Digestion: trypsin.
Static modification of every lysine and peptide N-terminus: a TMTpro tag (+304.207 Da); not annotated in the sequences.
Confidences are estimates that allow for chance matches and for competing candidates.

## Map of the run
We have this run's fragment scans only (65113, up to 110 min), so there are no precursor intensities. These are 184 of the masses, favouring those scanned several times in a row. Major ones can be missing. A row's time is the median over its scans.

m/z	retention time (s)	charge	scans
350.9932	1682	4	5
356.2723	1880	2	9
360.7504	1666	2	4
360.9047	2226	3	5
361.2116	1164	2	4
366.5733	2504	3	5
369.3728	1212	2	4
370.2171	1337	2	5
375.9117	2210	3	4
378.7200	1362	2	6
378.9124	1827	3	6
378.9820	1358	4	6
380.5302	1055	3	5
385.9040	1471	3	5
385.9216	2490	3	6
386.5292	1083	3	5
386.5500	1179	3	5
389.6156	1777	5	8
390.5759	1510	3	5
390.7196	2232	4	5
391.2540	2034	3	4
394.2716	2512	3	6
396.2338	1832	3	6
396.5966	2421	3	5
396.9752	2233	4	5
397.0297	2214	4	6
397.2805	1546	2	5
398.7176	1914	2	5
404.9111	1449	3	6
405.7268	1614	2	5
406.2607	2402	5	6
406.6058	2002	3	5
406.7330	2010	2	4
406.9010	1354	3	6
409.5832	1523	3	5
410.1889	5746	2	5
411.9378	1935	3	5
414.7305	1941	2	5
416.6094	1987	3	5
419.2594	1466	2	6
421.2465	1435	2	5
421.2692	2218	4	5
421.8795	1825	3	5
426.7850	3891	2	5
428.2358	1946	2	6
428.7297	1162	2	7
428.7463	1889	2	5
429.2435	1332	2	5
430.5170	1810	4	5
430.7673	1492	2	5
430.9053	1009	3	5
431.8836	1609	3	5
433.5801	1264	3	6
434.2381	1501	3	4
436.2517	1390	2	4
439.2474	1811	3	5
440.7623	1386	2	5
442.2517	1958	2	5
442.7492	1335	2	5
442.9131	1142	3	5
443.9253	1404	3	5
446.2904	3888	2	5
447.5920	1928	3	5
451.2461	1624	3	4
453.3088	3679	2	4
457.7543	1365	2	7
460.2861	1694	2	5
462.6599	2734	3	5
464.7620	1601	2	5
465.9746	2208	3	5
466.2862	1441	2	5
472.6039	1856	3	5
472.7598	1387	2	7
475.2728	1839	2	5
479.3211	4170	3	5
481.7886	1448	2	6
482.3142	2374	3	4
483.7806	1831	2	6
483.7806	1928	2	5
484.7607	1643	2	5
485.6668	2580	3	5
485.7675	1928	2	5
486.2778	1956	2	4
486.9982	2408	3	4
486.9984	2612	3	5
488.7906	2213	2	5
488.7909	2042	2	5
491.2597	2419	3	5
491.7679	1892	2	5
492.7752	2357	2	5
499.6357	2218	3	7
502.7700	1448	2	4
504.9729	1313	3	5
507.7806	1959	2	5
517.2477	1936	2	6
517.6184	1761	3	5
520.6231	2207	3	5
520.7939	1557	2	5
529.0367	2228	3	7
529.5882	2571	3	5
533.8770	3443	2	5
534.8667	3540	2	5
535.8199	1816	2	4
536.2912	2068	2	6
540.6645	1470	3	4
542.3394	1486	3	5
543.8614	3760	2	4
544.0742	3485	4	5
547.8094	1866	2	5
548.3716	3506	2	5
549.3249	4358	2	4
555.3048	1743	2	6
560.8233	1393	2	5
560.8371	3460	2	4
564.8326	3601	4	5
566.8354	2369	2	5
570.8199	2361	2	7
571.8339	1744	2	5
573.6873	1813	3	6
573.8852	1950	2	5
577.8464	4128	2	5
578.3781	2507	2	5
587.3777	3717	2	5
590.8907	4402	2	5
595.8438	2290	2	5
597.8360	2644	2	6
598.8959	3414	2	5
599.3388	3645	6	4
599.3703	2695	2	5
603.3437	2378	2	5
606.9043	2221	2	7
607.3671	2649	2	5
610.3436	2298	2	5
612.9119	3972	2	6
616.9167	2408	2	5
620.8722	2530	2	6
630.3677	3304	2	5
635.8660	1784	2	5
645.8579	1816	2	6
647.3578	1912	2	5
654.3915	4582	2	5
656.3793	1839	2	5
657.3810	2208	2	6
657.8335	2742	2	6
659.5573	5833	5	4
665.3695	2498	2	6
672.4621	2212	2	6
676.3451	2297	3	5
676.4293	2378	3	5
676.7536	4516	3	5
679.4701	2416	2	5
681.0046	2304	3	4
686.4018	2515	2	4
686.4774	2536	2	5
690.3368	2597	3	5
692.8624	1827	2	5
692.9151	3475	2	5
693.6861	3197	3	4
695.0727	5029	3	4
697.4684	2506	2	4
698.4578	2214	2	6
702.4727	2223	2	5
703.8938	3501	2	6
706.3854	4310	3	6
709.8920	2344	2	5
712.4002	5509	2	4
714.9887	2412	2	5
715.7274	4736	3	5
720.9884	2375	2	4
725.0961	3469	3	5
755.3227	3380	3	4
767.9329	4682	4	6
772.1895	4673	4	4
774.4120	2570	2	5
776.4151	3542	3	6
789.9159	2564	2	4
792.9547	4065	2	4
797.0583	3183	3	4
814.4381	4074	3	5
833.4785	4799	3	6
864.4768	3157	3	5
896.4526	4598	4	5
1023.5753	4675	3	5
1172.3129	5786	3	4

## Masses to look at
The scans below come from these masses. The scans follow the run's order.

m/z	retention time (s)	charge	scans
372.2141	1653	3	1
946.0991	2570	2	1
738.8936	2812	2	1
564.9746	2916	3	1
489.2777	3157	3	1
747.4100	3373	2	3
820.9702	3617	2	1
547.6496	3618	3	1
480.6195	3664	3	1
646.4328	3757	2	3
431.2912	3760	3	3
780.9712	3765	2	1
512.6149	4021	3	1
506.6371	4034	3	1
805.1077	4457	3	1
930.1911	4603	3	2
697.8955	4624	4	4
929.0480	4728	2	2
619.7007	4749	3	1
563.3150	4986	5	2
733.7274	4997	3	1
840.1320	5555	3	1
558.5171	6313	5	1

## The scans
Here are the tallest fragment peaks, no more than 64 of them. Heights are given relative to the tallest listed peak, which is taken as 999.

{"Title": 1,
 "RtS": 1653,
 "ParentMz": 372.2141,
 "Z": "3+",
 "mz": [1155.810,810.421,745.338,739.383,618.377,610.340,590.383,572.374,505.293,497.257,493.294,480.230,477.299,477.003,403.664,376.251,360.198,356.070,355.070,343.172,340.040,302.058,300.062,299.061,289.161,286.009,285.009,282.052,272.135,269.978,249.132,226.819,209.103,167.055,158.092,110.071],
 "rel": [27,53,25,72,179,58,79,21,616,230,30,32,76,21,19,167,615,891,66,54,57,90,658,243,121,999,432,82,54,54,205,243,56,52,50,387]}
Fragment ions: 289.16 (y3+); 360.20 (y4+); 497.26 (y5+); 249.13 (y5++); 610.34 (y6+); 739.38 (y7+); 376.25 (b1+); 505.29 (b2+); 618.38 (b3+); 158.09 (y1-NH3+); 272.14 (y3-NH3+); 343.17 (y4-NH3+); 480.23 (y5-NH3+); 477.30 (a2+); 590.38 (a3+); 209.10 (internal HA); 110.07 (imm H)
Top candidate: AQ[Deamidated]IHAGGR (prob. 0.99)

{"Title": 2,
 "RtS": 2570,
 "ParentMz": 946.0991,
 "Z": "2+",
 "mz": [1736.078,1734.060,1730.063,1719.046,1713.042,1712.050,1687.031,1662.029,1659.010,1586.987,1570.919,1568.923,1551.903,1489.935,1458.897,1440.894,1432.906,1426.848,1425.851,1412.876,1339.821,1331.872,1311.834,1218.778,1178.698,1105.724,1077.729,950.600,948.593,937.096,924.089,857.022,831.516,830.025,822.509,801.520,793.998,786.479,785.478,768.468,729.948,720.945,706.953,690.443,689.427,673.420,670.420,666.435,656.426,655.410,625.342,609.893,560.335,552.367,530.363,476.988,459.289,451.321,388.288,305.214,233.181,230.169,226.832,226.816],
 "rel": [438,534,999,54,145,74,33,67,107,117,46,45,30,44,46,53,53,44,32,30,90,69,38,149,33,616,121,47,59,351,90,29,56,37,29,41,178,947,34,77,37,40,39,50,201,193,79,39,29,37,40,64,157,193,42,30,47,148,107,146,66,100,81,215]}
Fragment ions: 451.32 (y1+); 552.37 (y2+); 689.43 (y3+); 786.48 (y4+); 1218.78 (y5+); 609.89 (y5++); 1331.87 (y6+); 666.44 (y6++); 1432.91 (y7+); 1489.94 (y8+); 459.29 (b2+); 560.34 (b3+); 673.42 (b4+); 1105.72 (b5+); 1339.82 (b7+); 670.42 (b7++); 1440.89 (b8+); 720.95 (b8++); 768.47 (y4-H2O+); 655.41 (b4-H2O+); 1077.73 (a5+); 1311.83 (a7+); 937.10 (prec-H2O++); 530.36 (internal KP); 305.21 (cleaved tag)
Top candidate: PGTIKPHTK (prob. 0.99)

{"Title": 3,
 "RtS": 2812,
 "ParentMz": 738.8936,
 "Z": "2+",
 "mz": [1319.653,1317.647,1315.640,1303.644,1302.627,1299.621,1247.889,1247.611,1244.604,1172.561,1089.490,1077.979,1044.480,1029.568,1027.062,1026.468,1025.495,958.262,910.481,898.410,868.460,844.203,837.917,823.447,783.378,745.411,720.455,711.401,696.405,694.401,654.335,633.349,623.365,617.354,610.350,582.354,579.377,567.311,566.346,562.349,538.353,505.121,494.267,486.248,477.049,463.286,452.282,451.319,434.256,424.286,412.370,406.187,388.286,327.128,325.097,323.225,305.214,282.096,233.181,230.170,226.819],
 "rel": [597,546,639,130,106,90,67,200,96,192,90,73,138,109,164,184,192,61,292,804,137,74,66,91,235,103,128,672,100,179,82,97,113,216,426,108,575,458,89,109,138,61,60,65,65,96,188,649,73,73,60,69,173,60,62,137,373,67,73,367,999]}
Fragment ions: 451.32 (y1+); 579.38 (y2+); 694.40 (y3+); 823.45 (y4+); 910.48 (y5+); 1025.50 (y6+); 452.28 (b1+); 567.31 (b2+); 654.34 (b3+); 783.38 (b4+); 898.41 (b5+); 1026.47 (b6+); 562.35 (y2-NH3+); 424.29 (a1+); 305.21 (cleaved tag)
Top candidate: FDSEDQK (prob. 0.99)

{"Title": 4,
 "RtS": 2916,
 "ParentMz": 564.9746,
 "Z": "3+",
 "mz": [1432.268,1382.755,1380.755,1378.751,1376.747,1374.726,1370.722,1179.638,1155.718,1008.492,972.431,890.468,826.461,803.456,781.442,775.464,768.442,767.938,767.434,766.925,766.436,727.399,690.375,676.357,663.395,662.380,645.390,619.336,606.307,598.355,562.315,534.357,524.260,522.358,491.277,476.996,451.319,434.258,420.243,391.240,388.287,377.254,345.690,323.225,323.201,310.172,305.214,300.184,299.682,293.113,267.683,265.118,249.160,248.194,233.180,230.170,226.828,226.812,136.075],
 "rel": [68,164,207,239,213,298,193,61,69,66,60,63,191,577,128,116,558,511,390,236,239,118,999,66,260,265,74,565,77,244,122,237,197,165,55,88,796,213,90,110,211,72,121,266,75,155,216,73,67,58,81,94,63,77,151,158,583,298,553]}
Fragment ions: 451.32 (y1+); 598.36 (y2+); 299.68 (y2++); 727.40 (y3+); 890.47 (y4+); 434.26 (b1+); 562.32 (b2+); 619.34 (b3+); 690.38 (b4+); 803.46 (b5+); 534.36 (y2-CH4SO+); 267.68 (y2-CH4SO++); 663.40 (y3-CH4SO+); 826.46 (y4-CH4SO+); 662.38 (a4+); 775.46 (a5+); 136.08 (imm Y); 305.21 (cleaved tag)
Top candidate: EQGAIYEM[Oxidation]K (prob. 0.99)

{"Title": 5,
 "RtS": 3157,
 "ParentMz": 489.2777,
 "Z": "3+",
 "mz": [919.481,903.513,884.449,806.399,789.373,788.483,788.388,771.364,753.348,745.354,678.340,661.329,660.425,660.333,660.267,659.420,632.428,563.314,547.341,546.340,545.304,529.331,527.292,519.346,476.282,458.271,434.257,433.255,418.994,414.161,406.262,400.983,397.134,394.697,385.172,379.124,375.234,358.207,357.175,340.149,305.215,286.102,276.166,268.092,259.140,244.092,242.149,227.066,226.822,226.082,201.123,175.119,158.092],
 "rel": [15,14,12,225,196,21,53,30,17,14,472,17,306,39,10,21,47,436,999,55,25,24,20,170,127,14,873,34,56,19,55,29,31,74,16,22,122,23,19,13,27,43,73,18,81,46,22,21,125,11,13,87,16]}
Fragment ions: 175.12 (y1+); 276.17 (y2+); 375.23 (y3+); 476.28 (y4+); 563.31 (y5+); 678.34 (y6+); 806.40 (y7+); 919.48 (y8+); 434.26 (b1+); 547.34 (b2+); 660.43 (b3+); 788.48 (b4+); 903.51 (b5+); 158.09 (y1-NH3+); 259.14 (y2-NH3+); 358.21 (y3-NH3+); 458.27 (y4-H2O+); 545.30 (y5-H2O+); 660.33 (y6-H2O+); 788.39 (y7-H2O+); 789.37 (y7-NH3+); 394.70 (y7-H2O++); 529.33 (b2-H2O+); 406.26 (a1+); 519.35 (a2+); 632.43 (a3+); 201.12 (internal TV); 242.15 (internal LQ); 244.09 (internal QD); 357.18 (internal LQD); 305.22 (cleaved tag)
Top candidate: EILQDSTVTR (prob. 0.99)

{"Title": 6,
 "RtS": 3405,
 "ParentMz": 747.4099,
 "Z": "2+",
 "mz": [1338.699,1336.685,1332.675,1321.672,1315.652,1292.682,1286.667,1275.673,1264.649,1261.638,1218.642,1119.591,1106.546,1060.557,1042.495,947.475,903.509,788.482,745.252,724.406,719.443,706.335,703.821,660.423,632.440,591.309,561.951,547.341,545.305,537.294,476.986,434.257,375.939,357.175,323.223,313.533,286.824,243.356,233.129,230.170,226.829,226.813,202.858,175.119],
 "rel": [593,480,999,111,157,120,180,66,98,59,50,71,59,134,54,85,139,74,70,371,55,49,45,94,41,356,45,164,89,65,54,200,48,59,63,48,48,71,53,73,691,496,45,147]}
Against scan 5, this peptide measures about 27.99 Da heavier. Shared peaks include scan 5's b1+, b2+, b3+, b4+, b5+ and y1+. Moved by the same mass: scan 5's y5+ to 591.31, y6+ to 706.34, y8+ to 947.48.
Fragment ions: 175.12 (y1+); 591.31 (y5+); 706.34 (y6+); 947.48 (y8+); 1060.56 (y9+); 434.26 (b1+); 547.34 (b2+); 660.42 (b3+); 788.48 (b4+); 903.51 (b5+); 1119.59 (b7+); 1218.64 (b8+); 357.18 (internal LQD)
Top candidate: EILQDS[Formyl]TVTR (prob. 0.50); alternatively EILQDST[Formyl]VTR (prob. 0.30); alternatively EILQDSTVT[Formyl]R (prob. 0.05)

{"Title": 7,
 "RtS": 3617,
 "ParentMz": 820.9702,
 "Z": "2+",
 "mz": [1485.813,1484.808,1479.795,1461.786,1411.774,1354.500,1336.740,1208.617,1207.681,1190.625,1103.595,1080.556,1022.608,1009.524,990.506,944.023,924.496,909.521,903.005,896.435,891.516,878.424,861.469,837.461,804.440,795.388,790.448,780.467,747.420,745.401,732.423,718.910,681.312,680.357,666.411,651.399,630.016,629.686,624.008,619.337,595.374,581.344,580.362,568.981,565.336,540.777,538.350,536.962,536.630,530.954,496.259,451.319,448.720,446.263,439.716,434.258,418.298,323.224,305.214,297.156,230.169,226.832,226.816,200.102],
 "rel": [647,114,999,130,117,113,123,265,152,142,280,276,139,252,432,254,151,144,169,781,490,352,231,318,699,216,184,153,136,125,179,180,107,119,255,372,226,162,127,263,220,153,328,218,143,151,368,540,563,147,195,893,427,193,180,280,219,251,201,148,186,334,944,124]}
Fragment ions: 451.32 (y1+); 538.35 (y2+); 780.47 (y4+); 909.52 (y5+); 1022.61 (y6+); 1207.68 (y8+); 434.26 (b1+); 619.34 (b3+); 732.42 (b4+); 861.47 (b5+); 990.51 (b6+); 1103.60 (b7+); 1190.63 (b8+); 891.52 (y5-H2O+); 446.26 (y5-H2O++); 305.21 (cleaved tag)
Top candidate: EANLEELSK (prob. 0.99)
Likely interfering peptide: LM[Oxidation]DDTIAQVQTSGEAEK/3 at m/z 820.76, with 565.34 (b2+); 580.36 (y2+); 651.40 (y3+); 680.36 (b3+); 795.39 (b4+); 837.46 (y5+); 896.44 (b5+); 924.50 (y6+); 1009.52 (b6+); 1080.56 (b7+); 1208.62 (b8+)

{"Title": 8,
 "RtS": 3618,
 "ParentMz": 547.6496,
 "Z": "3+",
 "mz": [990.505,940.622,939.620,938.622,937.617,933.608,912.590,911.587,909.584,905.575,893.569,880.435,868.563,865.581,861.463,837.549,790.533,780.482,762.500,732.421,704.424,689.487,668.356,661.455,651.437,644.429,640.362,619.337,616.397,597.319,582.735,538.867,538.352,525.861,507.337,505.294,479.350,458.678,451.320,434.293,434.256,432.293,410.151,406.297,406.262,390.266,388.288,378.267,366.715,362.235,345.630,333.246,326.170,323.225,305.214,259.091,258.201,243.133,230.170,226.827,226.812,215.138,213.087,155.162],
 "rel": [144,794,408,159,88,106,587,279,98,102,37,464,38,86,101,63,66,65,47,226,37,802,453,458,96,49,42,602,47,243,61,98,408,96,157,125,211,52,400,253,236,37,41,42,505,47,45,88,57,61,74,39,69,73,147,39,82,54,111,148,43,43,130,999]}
Same neutral mass as scan 7, at another charge and at about the same time. Shared peaks include scan 7's b1+, b3+, b4+, b5+, b6+, y1+, y2+ and y4+.
Fragment ions: 451.32 (y1+); 538.35 (y2+); 651.44 (y3+); 780.48 (y4+); 434.26 (b1+); 505.29 (b2+); 619.34 (b3+); 732.42 (b4+); 861.46 (b5+); 990.51 (b6+); 434.29 (y1-NH3+); 406.26 (a1+); 704.42 (a4+); 305.21 (cleaved tag)
Top candidate: EANLEELSK (prob. 0.99)

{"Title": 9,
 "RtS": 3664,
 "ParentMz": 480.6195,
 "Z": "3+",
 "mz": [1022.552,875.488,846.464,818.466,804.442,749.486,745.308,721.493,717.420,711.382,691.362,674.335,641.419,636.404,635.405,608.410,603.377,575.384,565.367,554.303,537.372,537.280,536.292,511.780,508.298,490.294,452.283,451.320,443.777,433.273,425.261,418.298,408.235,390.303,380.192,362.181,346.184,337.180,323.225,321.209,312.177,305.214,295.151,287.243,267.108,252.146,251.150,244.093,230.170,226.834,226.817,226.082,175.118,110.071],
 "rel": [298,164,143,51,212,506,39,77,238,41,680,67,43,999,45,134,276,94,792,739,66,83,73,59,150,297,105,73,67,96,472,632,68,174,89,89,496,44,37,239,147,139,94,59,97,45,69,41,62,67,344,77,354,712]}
Fragment ions: 175.12 (y1+); 312.18 (y2+); 425.26 (y3+); 554.30 (y4+); 691.36 (y5+); 346.18 (y5++); 804.44 (y6+); 875.49 (y7+); 1022.55 (y8+); 511.78 (y8++); 418.30 (b1+); 565.37 (b2+); 636.40 (b3+); 749.49 (b4+); 443.78 (b5++); 508.30 (b6++); 295.15 (y2-NH3+); 408.24 (y3-NH3+); 536.29 (y4-H2O+); 537.28 (y4-NH3+); 674.34 (y5-NH3+); 337.18 (y5-H2O++); 390.30 (a1+); 537.37 (a2+); 608.41 (a3+); 721.49 (a4+); 251.15 (internal LH); 267.11 (internal HE); 362.18 (internal LHE-H2O); 380.19 (internal LHE); 110.07 (imm H); 305.21 (cleaved tag)
Top candidate: IFALHELHR (prob. 0.99)

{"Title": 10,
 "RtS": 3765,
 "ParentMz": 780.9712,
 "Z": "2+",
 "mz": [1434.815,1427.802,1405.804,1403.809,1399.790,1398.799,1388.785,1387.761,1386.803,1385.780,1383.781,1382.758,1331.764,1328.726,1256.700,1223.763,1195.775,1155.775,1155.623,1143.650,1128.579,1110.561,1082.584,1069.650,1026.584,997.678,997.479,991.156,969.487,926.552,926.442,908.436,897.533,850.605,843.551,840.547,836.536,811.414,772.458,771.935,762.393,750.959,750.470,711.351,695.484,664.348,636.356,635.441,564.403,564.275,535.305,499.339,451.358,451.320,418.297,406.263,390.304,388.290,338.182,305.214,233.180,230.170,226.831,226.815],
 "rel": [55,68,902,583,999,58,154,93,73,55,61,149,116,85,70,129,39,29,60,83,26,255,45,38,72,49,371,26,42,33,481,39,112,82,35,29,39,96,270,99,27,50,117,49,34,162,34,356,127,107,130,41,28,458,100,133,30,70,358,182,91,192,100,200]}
Fragment ions: 338.18 (y2+); 564.28 (y4+); 711.35 (y5+); 1143.65 (y6+); 418.30 (b1+); 850.61 (b2+); 997.68 (b3+); 1223.76 (b5+); 1386.80 (b6+); 390.30 (a1+); 1195.78 (a5+); 772.46 (prec-NH3++); 305.21 (cleaved tag)
Top candidate: LKFPEYR (prob. 0.90)

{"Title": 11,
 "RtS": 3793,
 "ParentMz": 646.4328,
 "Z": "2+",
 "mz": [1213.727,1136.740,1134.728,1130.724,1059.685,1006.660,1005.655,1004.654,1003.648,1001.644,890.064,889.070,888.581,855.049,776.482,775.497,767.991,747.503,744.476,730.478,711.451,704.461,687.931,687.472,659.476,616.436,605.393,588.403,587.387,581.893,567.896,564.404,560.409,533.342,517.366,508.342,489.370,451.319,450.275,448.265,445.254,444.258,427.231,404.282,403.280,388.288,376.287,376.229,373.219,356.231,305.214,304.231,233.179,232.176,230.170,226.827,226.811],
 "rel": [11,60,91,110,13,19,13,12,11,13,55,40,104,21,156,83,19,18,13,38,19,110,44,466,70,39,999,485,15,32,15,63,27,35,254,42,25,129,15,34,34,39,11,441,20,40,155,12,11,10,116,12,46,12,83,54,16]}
Fragment ions: 451.32 (y1+); 508.34 (y2+); 605.39 (y3+); 704.46 (y4+); 775.50 (y5+); 888.58 (y6+); 404.28 (b1+); 517.37 (b2+); 588.40 (b3+); 687.47 (b4+); 587.39 (y3-H2O+); 376.29 (a1+); 489.37 (a2+); 560.41 (a3+); 659.48 (a4+); 305.21 (cleaved tag)
Top candidate: VIAVPGK (prob. 0.99)

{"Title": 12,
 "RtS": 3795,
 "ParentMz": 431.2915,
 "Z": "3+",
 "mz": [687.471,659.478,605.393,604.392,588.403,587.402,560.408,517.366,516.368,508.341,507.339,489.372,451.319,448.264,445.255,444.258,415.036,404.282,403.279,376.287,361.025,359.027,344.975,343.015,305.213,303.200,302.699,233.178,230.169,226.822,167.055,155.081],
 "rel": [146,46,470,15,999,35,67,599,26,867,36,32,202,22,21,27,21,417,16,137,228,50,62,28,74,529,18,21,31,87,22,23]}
The same neutral mass as scan 11, in a different charge state and at about the same time. Shared peaks include that scan's b1+, b2+, b3+, b4+, y1+, y2+ and y3+.
Fragment ions: 451.32 (y1+); 508.34 (y2+); 605.39 (y3+); 303.20 (y3++); 404.28 (b1+); 517.37 (b2+); 588.40 (b3+); 687.47 (b4+); 376.29 (a1+); 489.37 (a2+); 560.41 (a3+); 659.48 (a4+); 155.08 (internal PG); 305.21 (cleaved tag)
Top candidate: VIAVPGK (prob. 0.99)

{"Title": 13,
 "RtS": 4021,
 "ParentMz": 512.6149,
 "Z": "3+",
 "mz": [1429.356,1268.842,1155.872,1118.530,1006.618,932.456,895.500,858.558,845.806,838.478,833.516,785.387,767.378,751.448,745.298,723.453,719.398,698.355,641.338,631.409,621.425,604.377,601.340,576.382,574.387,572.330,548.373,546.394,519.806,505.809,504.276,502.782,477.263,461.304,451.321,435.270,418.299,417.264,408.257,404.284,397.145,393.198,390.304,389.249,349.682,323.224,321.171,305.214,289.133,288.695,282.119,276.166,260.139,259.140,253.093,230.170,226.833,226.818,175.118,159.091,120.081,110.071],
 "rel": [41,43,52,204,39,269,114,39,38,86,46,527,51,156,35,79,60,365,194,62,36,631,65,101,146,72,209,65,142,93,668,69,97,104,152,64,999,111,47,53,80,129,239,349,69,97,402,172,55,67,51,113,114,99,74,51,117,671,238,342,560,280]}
Fragment ions: 175.12 (y1+); 276.17 (y2+); 389.25 (y3+); 504.28 (y4+); 641.34 (y5+); 321.17 (y5++); 698.36 (y6+); 349.68 (y6++); 785.39 (y7+); 393.20 (y7++); 932.46 (y8+); 1118.53 (y9+); 418.30 (b1+); 604.38 (b2+); 751.45 (b3+); 838.48 (b4+); 895.50 (b5+); 259.14 (y2-NH3+); 767.38 (y7-H2O+); 390.30 (a1+); 576.38 (a2+); 723.45 (a3+); 253.09 (internal HD); 282.12 (internal SGH); 397.15 (internal SGHD); 110.07 (imm H); 120.08 (imm F); 159.09 (imm W); 305.21 (cleaved tag)
Top candidate: IWFSGHDITR (prob. 0.99)

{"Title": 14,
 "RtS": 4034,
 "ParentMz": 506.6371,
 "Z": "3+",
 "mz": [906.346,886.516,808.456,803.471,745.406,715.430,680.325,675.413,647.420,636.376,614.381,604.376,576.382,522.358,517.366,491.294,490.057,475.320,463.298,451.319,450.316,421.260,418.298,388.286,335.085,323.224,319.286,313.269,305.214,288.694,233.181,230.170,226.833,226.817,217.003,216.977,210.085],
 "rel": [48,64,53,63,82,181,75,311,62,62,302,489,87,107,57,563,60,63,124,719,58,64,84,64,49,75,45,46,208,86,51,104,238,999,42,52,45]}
Fragment ions: 451.32 (y1+); 614.38 (y2+); 715.43 (y3+); 491.29 (b1+); 604.38 (b2+); 675.41 (b3+); 803.47 (b4+); 886.52 (b5-H2O+); 463.30 (a1+); 576.38 (a2+); 647.42 (a3+); 305.21 (cleaved tag)
Top candidate: WIAQTYK (prob. 0.99)

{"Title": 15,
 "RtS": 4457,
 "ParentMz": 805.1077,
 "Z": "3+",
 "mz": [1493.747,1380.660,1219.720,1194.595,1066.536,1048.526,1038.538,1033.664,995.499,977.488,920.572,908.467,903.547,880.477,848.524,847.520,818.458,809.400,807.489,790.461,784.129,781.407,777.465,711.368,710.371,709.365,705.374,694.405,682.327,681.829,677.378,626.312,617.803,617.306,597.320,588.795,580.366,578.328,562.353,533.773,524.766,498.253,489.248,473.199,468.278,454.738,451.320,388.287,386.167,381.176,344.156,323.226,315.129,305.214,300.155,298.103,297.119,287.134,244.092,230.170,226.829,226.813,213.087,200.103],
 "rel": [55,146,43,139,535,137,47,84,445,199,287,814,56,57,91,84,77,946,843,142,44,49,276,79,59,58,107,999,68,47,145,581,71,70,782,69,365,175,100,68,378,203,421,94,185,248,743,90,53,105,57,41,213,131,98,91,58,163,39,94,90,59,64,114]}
Fragment ions: 451.32 (y1+); 580.37 (y2+); 694.41 (y3+); 807.49 (y4+); 920.57 (y5+); 1033.66 (y6+); 1219.72 (y8+); 468.28 (b1+); 597.32 (b2+); 809.40 (b4+); 908.47 (b5+); 995.50 (b6+); 1066.54 (b7+); 1194.60 (b8+); 1380.66 (b10+); 1493.75 (b11+); 562.35 (y2-H2O+); 677.38 (y3-NH3+); 790.46 (y4-NH3+); 903.55 (y5-NH3+); 977.49 (b6-H2O+); 1048.53 (b7-H2O+); 781.41 (a4+); 880.48 (a5+); 1038.54 (a7+); 200.10 (internal AQ); 213.09 (internal PD); 244.09 (internal NE); 287.13 (internal SAQ); 297.12 (internal QGE-H2O); 300.16 (internal GEL); 315.13 (internal QGE); 344.16 (internal SAQG); 386.17 (internal AQGE); 305.21 (cleaved tag)
Top candidate: YEPDVSAQGELILNEK (prob. 0.99)

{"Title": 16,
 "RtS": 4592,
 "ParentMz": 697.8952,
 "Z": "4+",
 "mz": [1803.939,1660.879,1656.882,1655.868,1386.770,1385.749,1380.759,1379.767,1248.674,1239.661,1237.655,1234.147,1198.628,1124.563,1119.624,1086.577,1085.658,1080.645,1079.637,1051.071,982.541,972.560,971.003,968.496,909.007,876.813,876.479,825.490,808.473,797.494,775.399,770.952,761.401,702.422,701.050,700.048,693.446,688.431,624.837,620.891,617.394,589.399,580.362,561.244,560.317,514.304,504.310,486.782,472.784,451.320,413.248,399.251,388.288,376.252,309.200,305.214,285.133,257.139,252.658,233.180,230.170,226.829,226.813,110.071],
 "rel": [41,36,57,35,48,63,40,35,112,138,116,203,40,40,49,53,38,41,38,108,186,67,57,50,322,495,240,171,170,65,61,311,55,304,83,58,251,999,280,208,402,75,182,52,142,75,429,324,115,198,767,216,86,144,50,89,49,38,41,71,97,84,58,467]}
Fragment ions: 451.32 (y1+); 580.36 (y2+); 693.45 (y3+); 808.47 (y4+); 620.89 (y5++); 702.42 (y6++); 770.95 (y7++); 514.30 (y7+++); 909.01 (y9++); 982.54 (y10++); 1051.07 (y11++); 701.05 (y11+++); 376.25 (b1+); 504.31 (b2+); 617.39 (b3+); 688.43 (b4+); 825.49 (b5+); 413.25 (b5++); 972.56 (b6+); 486.78 (b6++); 1119.62 (b7+); 560.32 (b7++); 1248.67 (b8+); 624.84 (b8++); 589.40 (a3+); 797.49 (a5+); 257.14 (internal HF-CO); 285.13 (internal HF); 561.24 (internal HFFE); 110.07 (imm H); 305.21 (cleaved tag)
Top candidate: AQIAHFFEHYKDLEK (prob. 0.99)

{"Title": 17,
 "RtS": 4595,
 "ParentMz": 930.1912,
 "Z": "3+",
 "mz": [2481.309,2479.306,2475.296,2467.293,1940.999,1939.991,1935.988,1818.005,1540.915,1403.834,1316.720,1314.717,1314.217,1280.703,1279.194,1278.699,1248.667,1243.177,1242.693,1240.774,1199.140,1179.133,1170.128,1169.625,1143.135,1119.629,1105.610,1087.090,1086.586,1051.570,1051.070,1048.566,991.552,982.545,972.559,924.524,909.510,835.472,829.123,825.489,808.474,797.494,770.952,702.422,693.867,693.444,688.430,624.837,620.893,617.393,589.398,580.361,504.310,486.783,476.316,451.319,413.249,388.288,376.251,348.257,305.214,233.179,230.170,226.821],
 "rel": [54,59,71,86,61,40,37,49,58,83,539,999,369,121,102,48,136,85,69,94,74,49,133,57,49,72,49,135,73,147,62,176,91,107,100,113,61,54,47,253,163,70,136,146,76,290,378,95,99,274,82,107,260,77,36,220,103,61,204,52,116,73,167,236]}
The same neutral mass as scan 16, in a different charge state and at about the same time. Recurring here: that scan's y2+, y3+, y4+, y5++, y6++, y7++, y10++ and y11++.
Fragment ions: 451.32 (y1+); 580.36 (y2+); 693.44 (y3+); 808.47 (y4+); 1240.77 (y5+); 620.89 (y5++); 1403.83 (y6+); 702.42 (y6++); 770.95 (y7++); 835.47 (y8++); 982.55 (y10++); 1051.07 (y11++); 1086.59 (y12++); 1143.14 (y13++); 376.25 (b1+); 504.31 (b2+); 617.39 (b3+); 688.43 (b4+); 825.49 (b5+); 413.25 (b5++); 972.56 (b6+); 486.78 (b6++); 1119.63 (b7+); 1248.67 (b8+); 624.84 (b8++); 1048.57 (b12++); 1169.63 (b14++); 348.26 (a1+); 476.32 (a2+); 589.40 (a3+); 797.49 (a5+); 305.21 (cleaved tag); 1051.57 (y11++ M+1); 1087.09 (y12++ M+1); 1170.13 (b14++ M+1)
Top candidate: AQIAHFFEHYKDLEK (prob. 0.99)

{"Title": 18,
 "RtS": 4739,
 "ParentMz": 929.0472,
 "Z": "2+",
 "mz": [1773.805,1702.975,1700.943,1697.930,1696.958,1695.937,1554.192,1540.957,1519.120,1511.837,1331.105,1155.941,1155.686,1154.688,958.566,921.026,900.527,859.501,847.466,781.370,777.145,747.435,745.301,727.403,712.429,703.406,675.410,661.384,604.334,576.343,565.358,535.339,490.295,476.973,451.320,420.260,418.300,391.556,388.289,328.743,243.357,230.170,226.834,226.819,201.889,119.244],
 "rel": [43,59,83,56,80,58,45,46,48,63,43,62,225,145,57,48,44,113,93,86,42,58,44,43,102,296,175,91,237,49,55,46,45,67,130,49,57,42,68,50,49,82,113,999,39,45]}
Fragment ions: 451.32 (y1+); 565.36 (y2+); 712.43 (y3+); 859.50 (y4+); 958.57 (y5+); 1154.69 (y7+); 490.30 (b2+); 604.33 (b3+); 703.41 (b4+); 576.34 (a3+); 675.41 (a4+)
Top candidate: GQNVPVVFFNK (prob. 0.99)

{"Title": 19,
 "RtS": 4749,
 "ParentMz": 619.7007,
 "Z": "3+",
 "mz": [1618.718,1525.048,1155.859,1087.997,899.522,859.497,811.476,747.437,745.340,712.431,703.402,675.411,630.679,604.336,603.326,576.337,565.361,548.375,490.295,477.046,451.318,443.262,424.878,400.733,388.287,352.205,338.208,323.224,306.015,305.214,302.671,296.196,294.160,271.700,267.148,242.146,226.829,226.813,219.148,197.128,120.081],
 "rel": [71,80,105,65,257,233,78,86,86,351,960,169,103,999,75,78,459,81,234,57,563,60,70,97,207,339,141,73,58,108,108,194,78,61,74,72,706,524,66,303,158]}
Same neutral mass as scan 18, at another charge and at about the same time. Recurring here: that scan's b2+, b3+, b4+, y1+, y2+, y3+ and y4+.
Fragment ions: 451.32 (y1+); 565.36 (y2+); 712.43 (y3+); 859.50 (y4+); 490.30 (b2+); 604.34 (b3+); 703.40 (b4+); 899.52 (b6+); 576.34 (a3+); 675.41 (a4+); 197.13 (internal VP); 296.20 (internal VPV); 443.26 (internal PVVF); 120.08 (imm F); 305.21 (cleaved tag)
Top candidate: GQNVPVVFFNK (prob. 0.99)

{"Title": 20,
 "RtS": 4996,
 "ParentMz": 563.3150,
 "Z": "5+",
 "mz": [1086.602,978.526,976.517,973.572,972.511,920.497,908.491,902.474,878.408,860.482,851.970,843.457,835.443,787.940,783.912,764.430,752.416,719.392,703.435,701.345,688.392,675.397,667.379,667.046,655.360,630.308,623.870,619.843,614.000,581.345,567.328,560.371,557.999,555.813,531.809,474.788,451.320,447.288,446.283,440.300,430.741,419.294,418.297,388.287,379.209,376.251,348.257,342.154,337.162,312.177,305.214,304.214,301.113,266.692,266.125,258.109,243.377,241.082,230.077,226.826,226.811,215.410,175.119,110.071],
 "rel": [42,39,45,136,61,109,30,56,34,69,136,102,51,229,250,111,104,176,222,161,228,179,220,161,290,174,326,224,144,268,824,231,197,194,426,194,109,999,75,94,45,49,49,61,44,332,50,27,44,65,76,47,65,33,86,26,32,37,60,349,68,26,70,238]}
Fragment ions: 451.32 (y1+); 304.21 (y2++); 474.79 (y5++); 531.81 (y6++); 567.33 (y7++); 623.87 (y8++); 688.39 (y9++); 752.42 (y10++); 787.94 (y11++); 851.97 (y12++); 920.50 (y13++); 614.00 (y13+++); 376.25 (b1+); 447.29 (b2+); 560.37 (b3+); 675.40 (b4+); 860.48 (b6+); 973.57 (b7+); 555.81 (b8++); 619.84 (b9++); 655.36 (b10++); 719.39 (b11++); 783.91 (b12++); 843.46 (b6-NH3+); 348.26 (a1+); 419.29 (a2+); 230.08 (internal DN); 258.11 (internal QE); 266.13 (internal HQ); 301.11 (internal DNA); 337.16 (internal HQA); 342.15 (internal GFH); 379.21 (internal IHQ); 110.07 (imm H); 305.21 (cleaved tag)
Top candidate: AAIDNAIHQAQELANGFHRK (prob. 0.99)

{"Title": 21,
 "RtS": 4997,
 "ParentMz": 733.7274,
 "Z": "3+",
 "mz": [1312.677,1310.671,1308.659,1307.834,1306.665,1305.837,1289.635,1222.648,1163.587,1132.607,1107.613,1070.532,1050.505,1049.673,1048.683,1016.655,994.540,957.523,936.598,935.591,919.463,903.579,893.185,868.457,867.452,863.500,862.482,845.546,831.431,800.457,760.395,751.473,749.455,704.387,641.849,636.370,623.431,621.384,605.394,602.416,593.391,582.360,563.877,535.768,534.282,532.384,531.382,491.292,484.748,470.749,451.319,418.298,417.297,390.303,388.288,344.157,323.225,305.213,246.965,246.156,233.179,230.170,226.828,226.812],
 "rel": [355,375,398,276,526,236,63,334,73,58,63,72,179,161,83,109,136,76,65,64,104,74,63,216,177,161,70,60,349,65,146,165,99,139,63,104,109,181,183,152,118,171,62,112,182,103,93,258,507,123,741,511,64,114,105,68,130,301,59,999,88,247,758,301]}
Fragment ions: 451.32 (y1+); 582.36 (y2+); 800.46 (y4+); 1132.61 (y7+); 491.29 (b1+); 760.40 (b4+); 831.43 (b5+); 484.75 (b6++); 534.28 (b7++); 305.21 (cleaved tag)
Top candidate: WPGDAHVFANAFMK (prob. 0.99)

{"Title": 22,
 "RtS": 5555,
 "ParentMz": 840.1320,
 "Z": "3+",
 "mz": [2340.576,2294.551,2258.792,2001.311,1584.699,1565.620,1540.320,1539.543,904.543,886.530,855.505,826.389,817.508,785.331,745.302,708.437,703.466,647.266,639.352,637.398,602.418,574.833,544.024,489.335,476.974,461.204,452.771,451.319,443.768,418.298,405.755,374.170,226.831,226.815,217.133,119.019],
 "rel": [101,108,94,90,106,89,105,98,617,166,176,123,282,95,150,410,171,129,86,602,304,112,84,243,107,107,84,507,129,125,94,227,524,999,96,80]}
Fragment ions: 451.32 (y1+); 637.40 (y2+); 708.44 (y3+); 855.51 (y4+); 418.30 (b1+); 489.34 (b2+); 602.42 (b3+); 703.47 (b4+); 817.51 (b5+); 904.54 (b6+); 886.53 (b6-H2O+); 374.17 (internal PFE); 461.20 (internal SPFE); 647.27 (internal PFEASD)
Top candidate: LALTNSPFEASDLFAWK (prob. 0.99)

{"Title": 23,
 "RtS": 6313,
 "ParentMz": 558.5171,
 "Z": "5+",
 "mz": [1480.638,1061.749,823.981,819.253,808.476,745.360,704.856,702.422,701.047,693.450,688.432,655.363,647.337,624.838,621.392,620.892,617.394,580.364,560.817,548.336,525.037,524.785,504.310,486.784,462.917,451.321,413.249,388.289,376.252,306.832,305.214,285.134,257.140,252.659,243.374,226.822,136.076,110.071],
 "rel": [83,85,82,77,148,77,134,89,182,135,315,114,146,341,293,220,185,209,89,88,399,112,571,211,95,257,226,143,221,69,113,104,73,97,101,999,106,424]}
Same neutral mass as scan 16, in a different charge state, but 29 min later. Recurring here: scan 16's b8++, y1+, y2+, y3+, y4+, y5++, y6++ and y11+++.
Fragment ions: 451.32 (y1+); 580.36 (y2+); 693.45 (y3+); 808.48 (y4+); 620.89 (y5++); 702.42 (y6++); 655.36 (y10+++); 701.05 (y11+++); 376.25 (b1+); 504.31 (b2+); 617.39 (b3+); 688.43 (b4+); 413.25 (b5++); 486.78 (b6++); 624.84 (b8++); 257.14 (internal HF-CO); 285.13 (internal HF); 548.34 (internal KD); 110.07 (imm H); 136.08 (imm Y); 305.21 (cleaved tag); 621.39 (y5++ M+1)
Top candidate: AQIAHFFEHYKDLEK (prob. 0.99)

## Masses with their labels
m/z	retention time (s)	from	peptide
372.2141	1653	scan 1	AQ[Deamidated]IHAGGR
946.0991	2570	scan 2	PGTIKPHTK
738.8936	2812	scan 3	FDSEDQK
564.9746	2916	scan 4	EQGAIYEM[Oxidation]K
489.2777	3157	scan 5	EILQDSTVTR
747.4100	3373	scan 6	EILQDS[Formyl]TVTR (site uncertain)
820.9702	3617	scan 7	EANLEELSK
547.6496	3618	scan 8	EANLEELSK
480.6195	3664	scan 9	IFALHELHR
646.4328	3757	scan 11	VIAVPGK
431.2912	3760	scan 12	VIAVPGK
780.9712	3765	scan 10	LKFPEYR
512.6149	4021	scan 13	IWFSGHDITR
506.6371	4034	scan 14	WIAQTYK
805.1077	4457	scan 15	YEPDVSAQGELILNEK
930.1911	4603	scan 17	AQIAHFFEHYKDLEK
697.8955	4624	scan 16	AQIAHFFEHYKDLEK
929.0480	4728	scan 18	GQNVPVVFFNK
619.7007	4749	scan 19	GQNVPVVFFNK
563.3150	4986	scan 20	AAIDNAIHQAQELANGFHRK
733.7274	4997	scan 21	WPGDAHVFANAFMK
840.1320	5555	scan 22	LALTNSPFEASDLFAWK
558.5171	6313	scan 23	AQIAHFFEHYKDLEK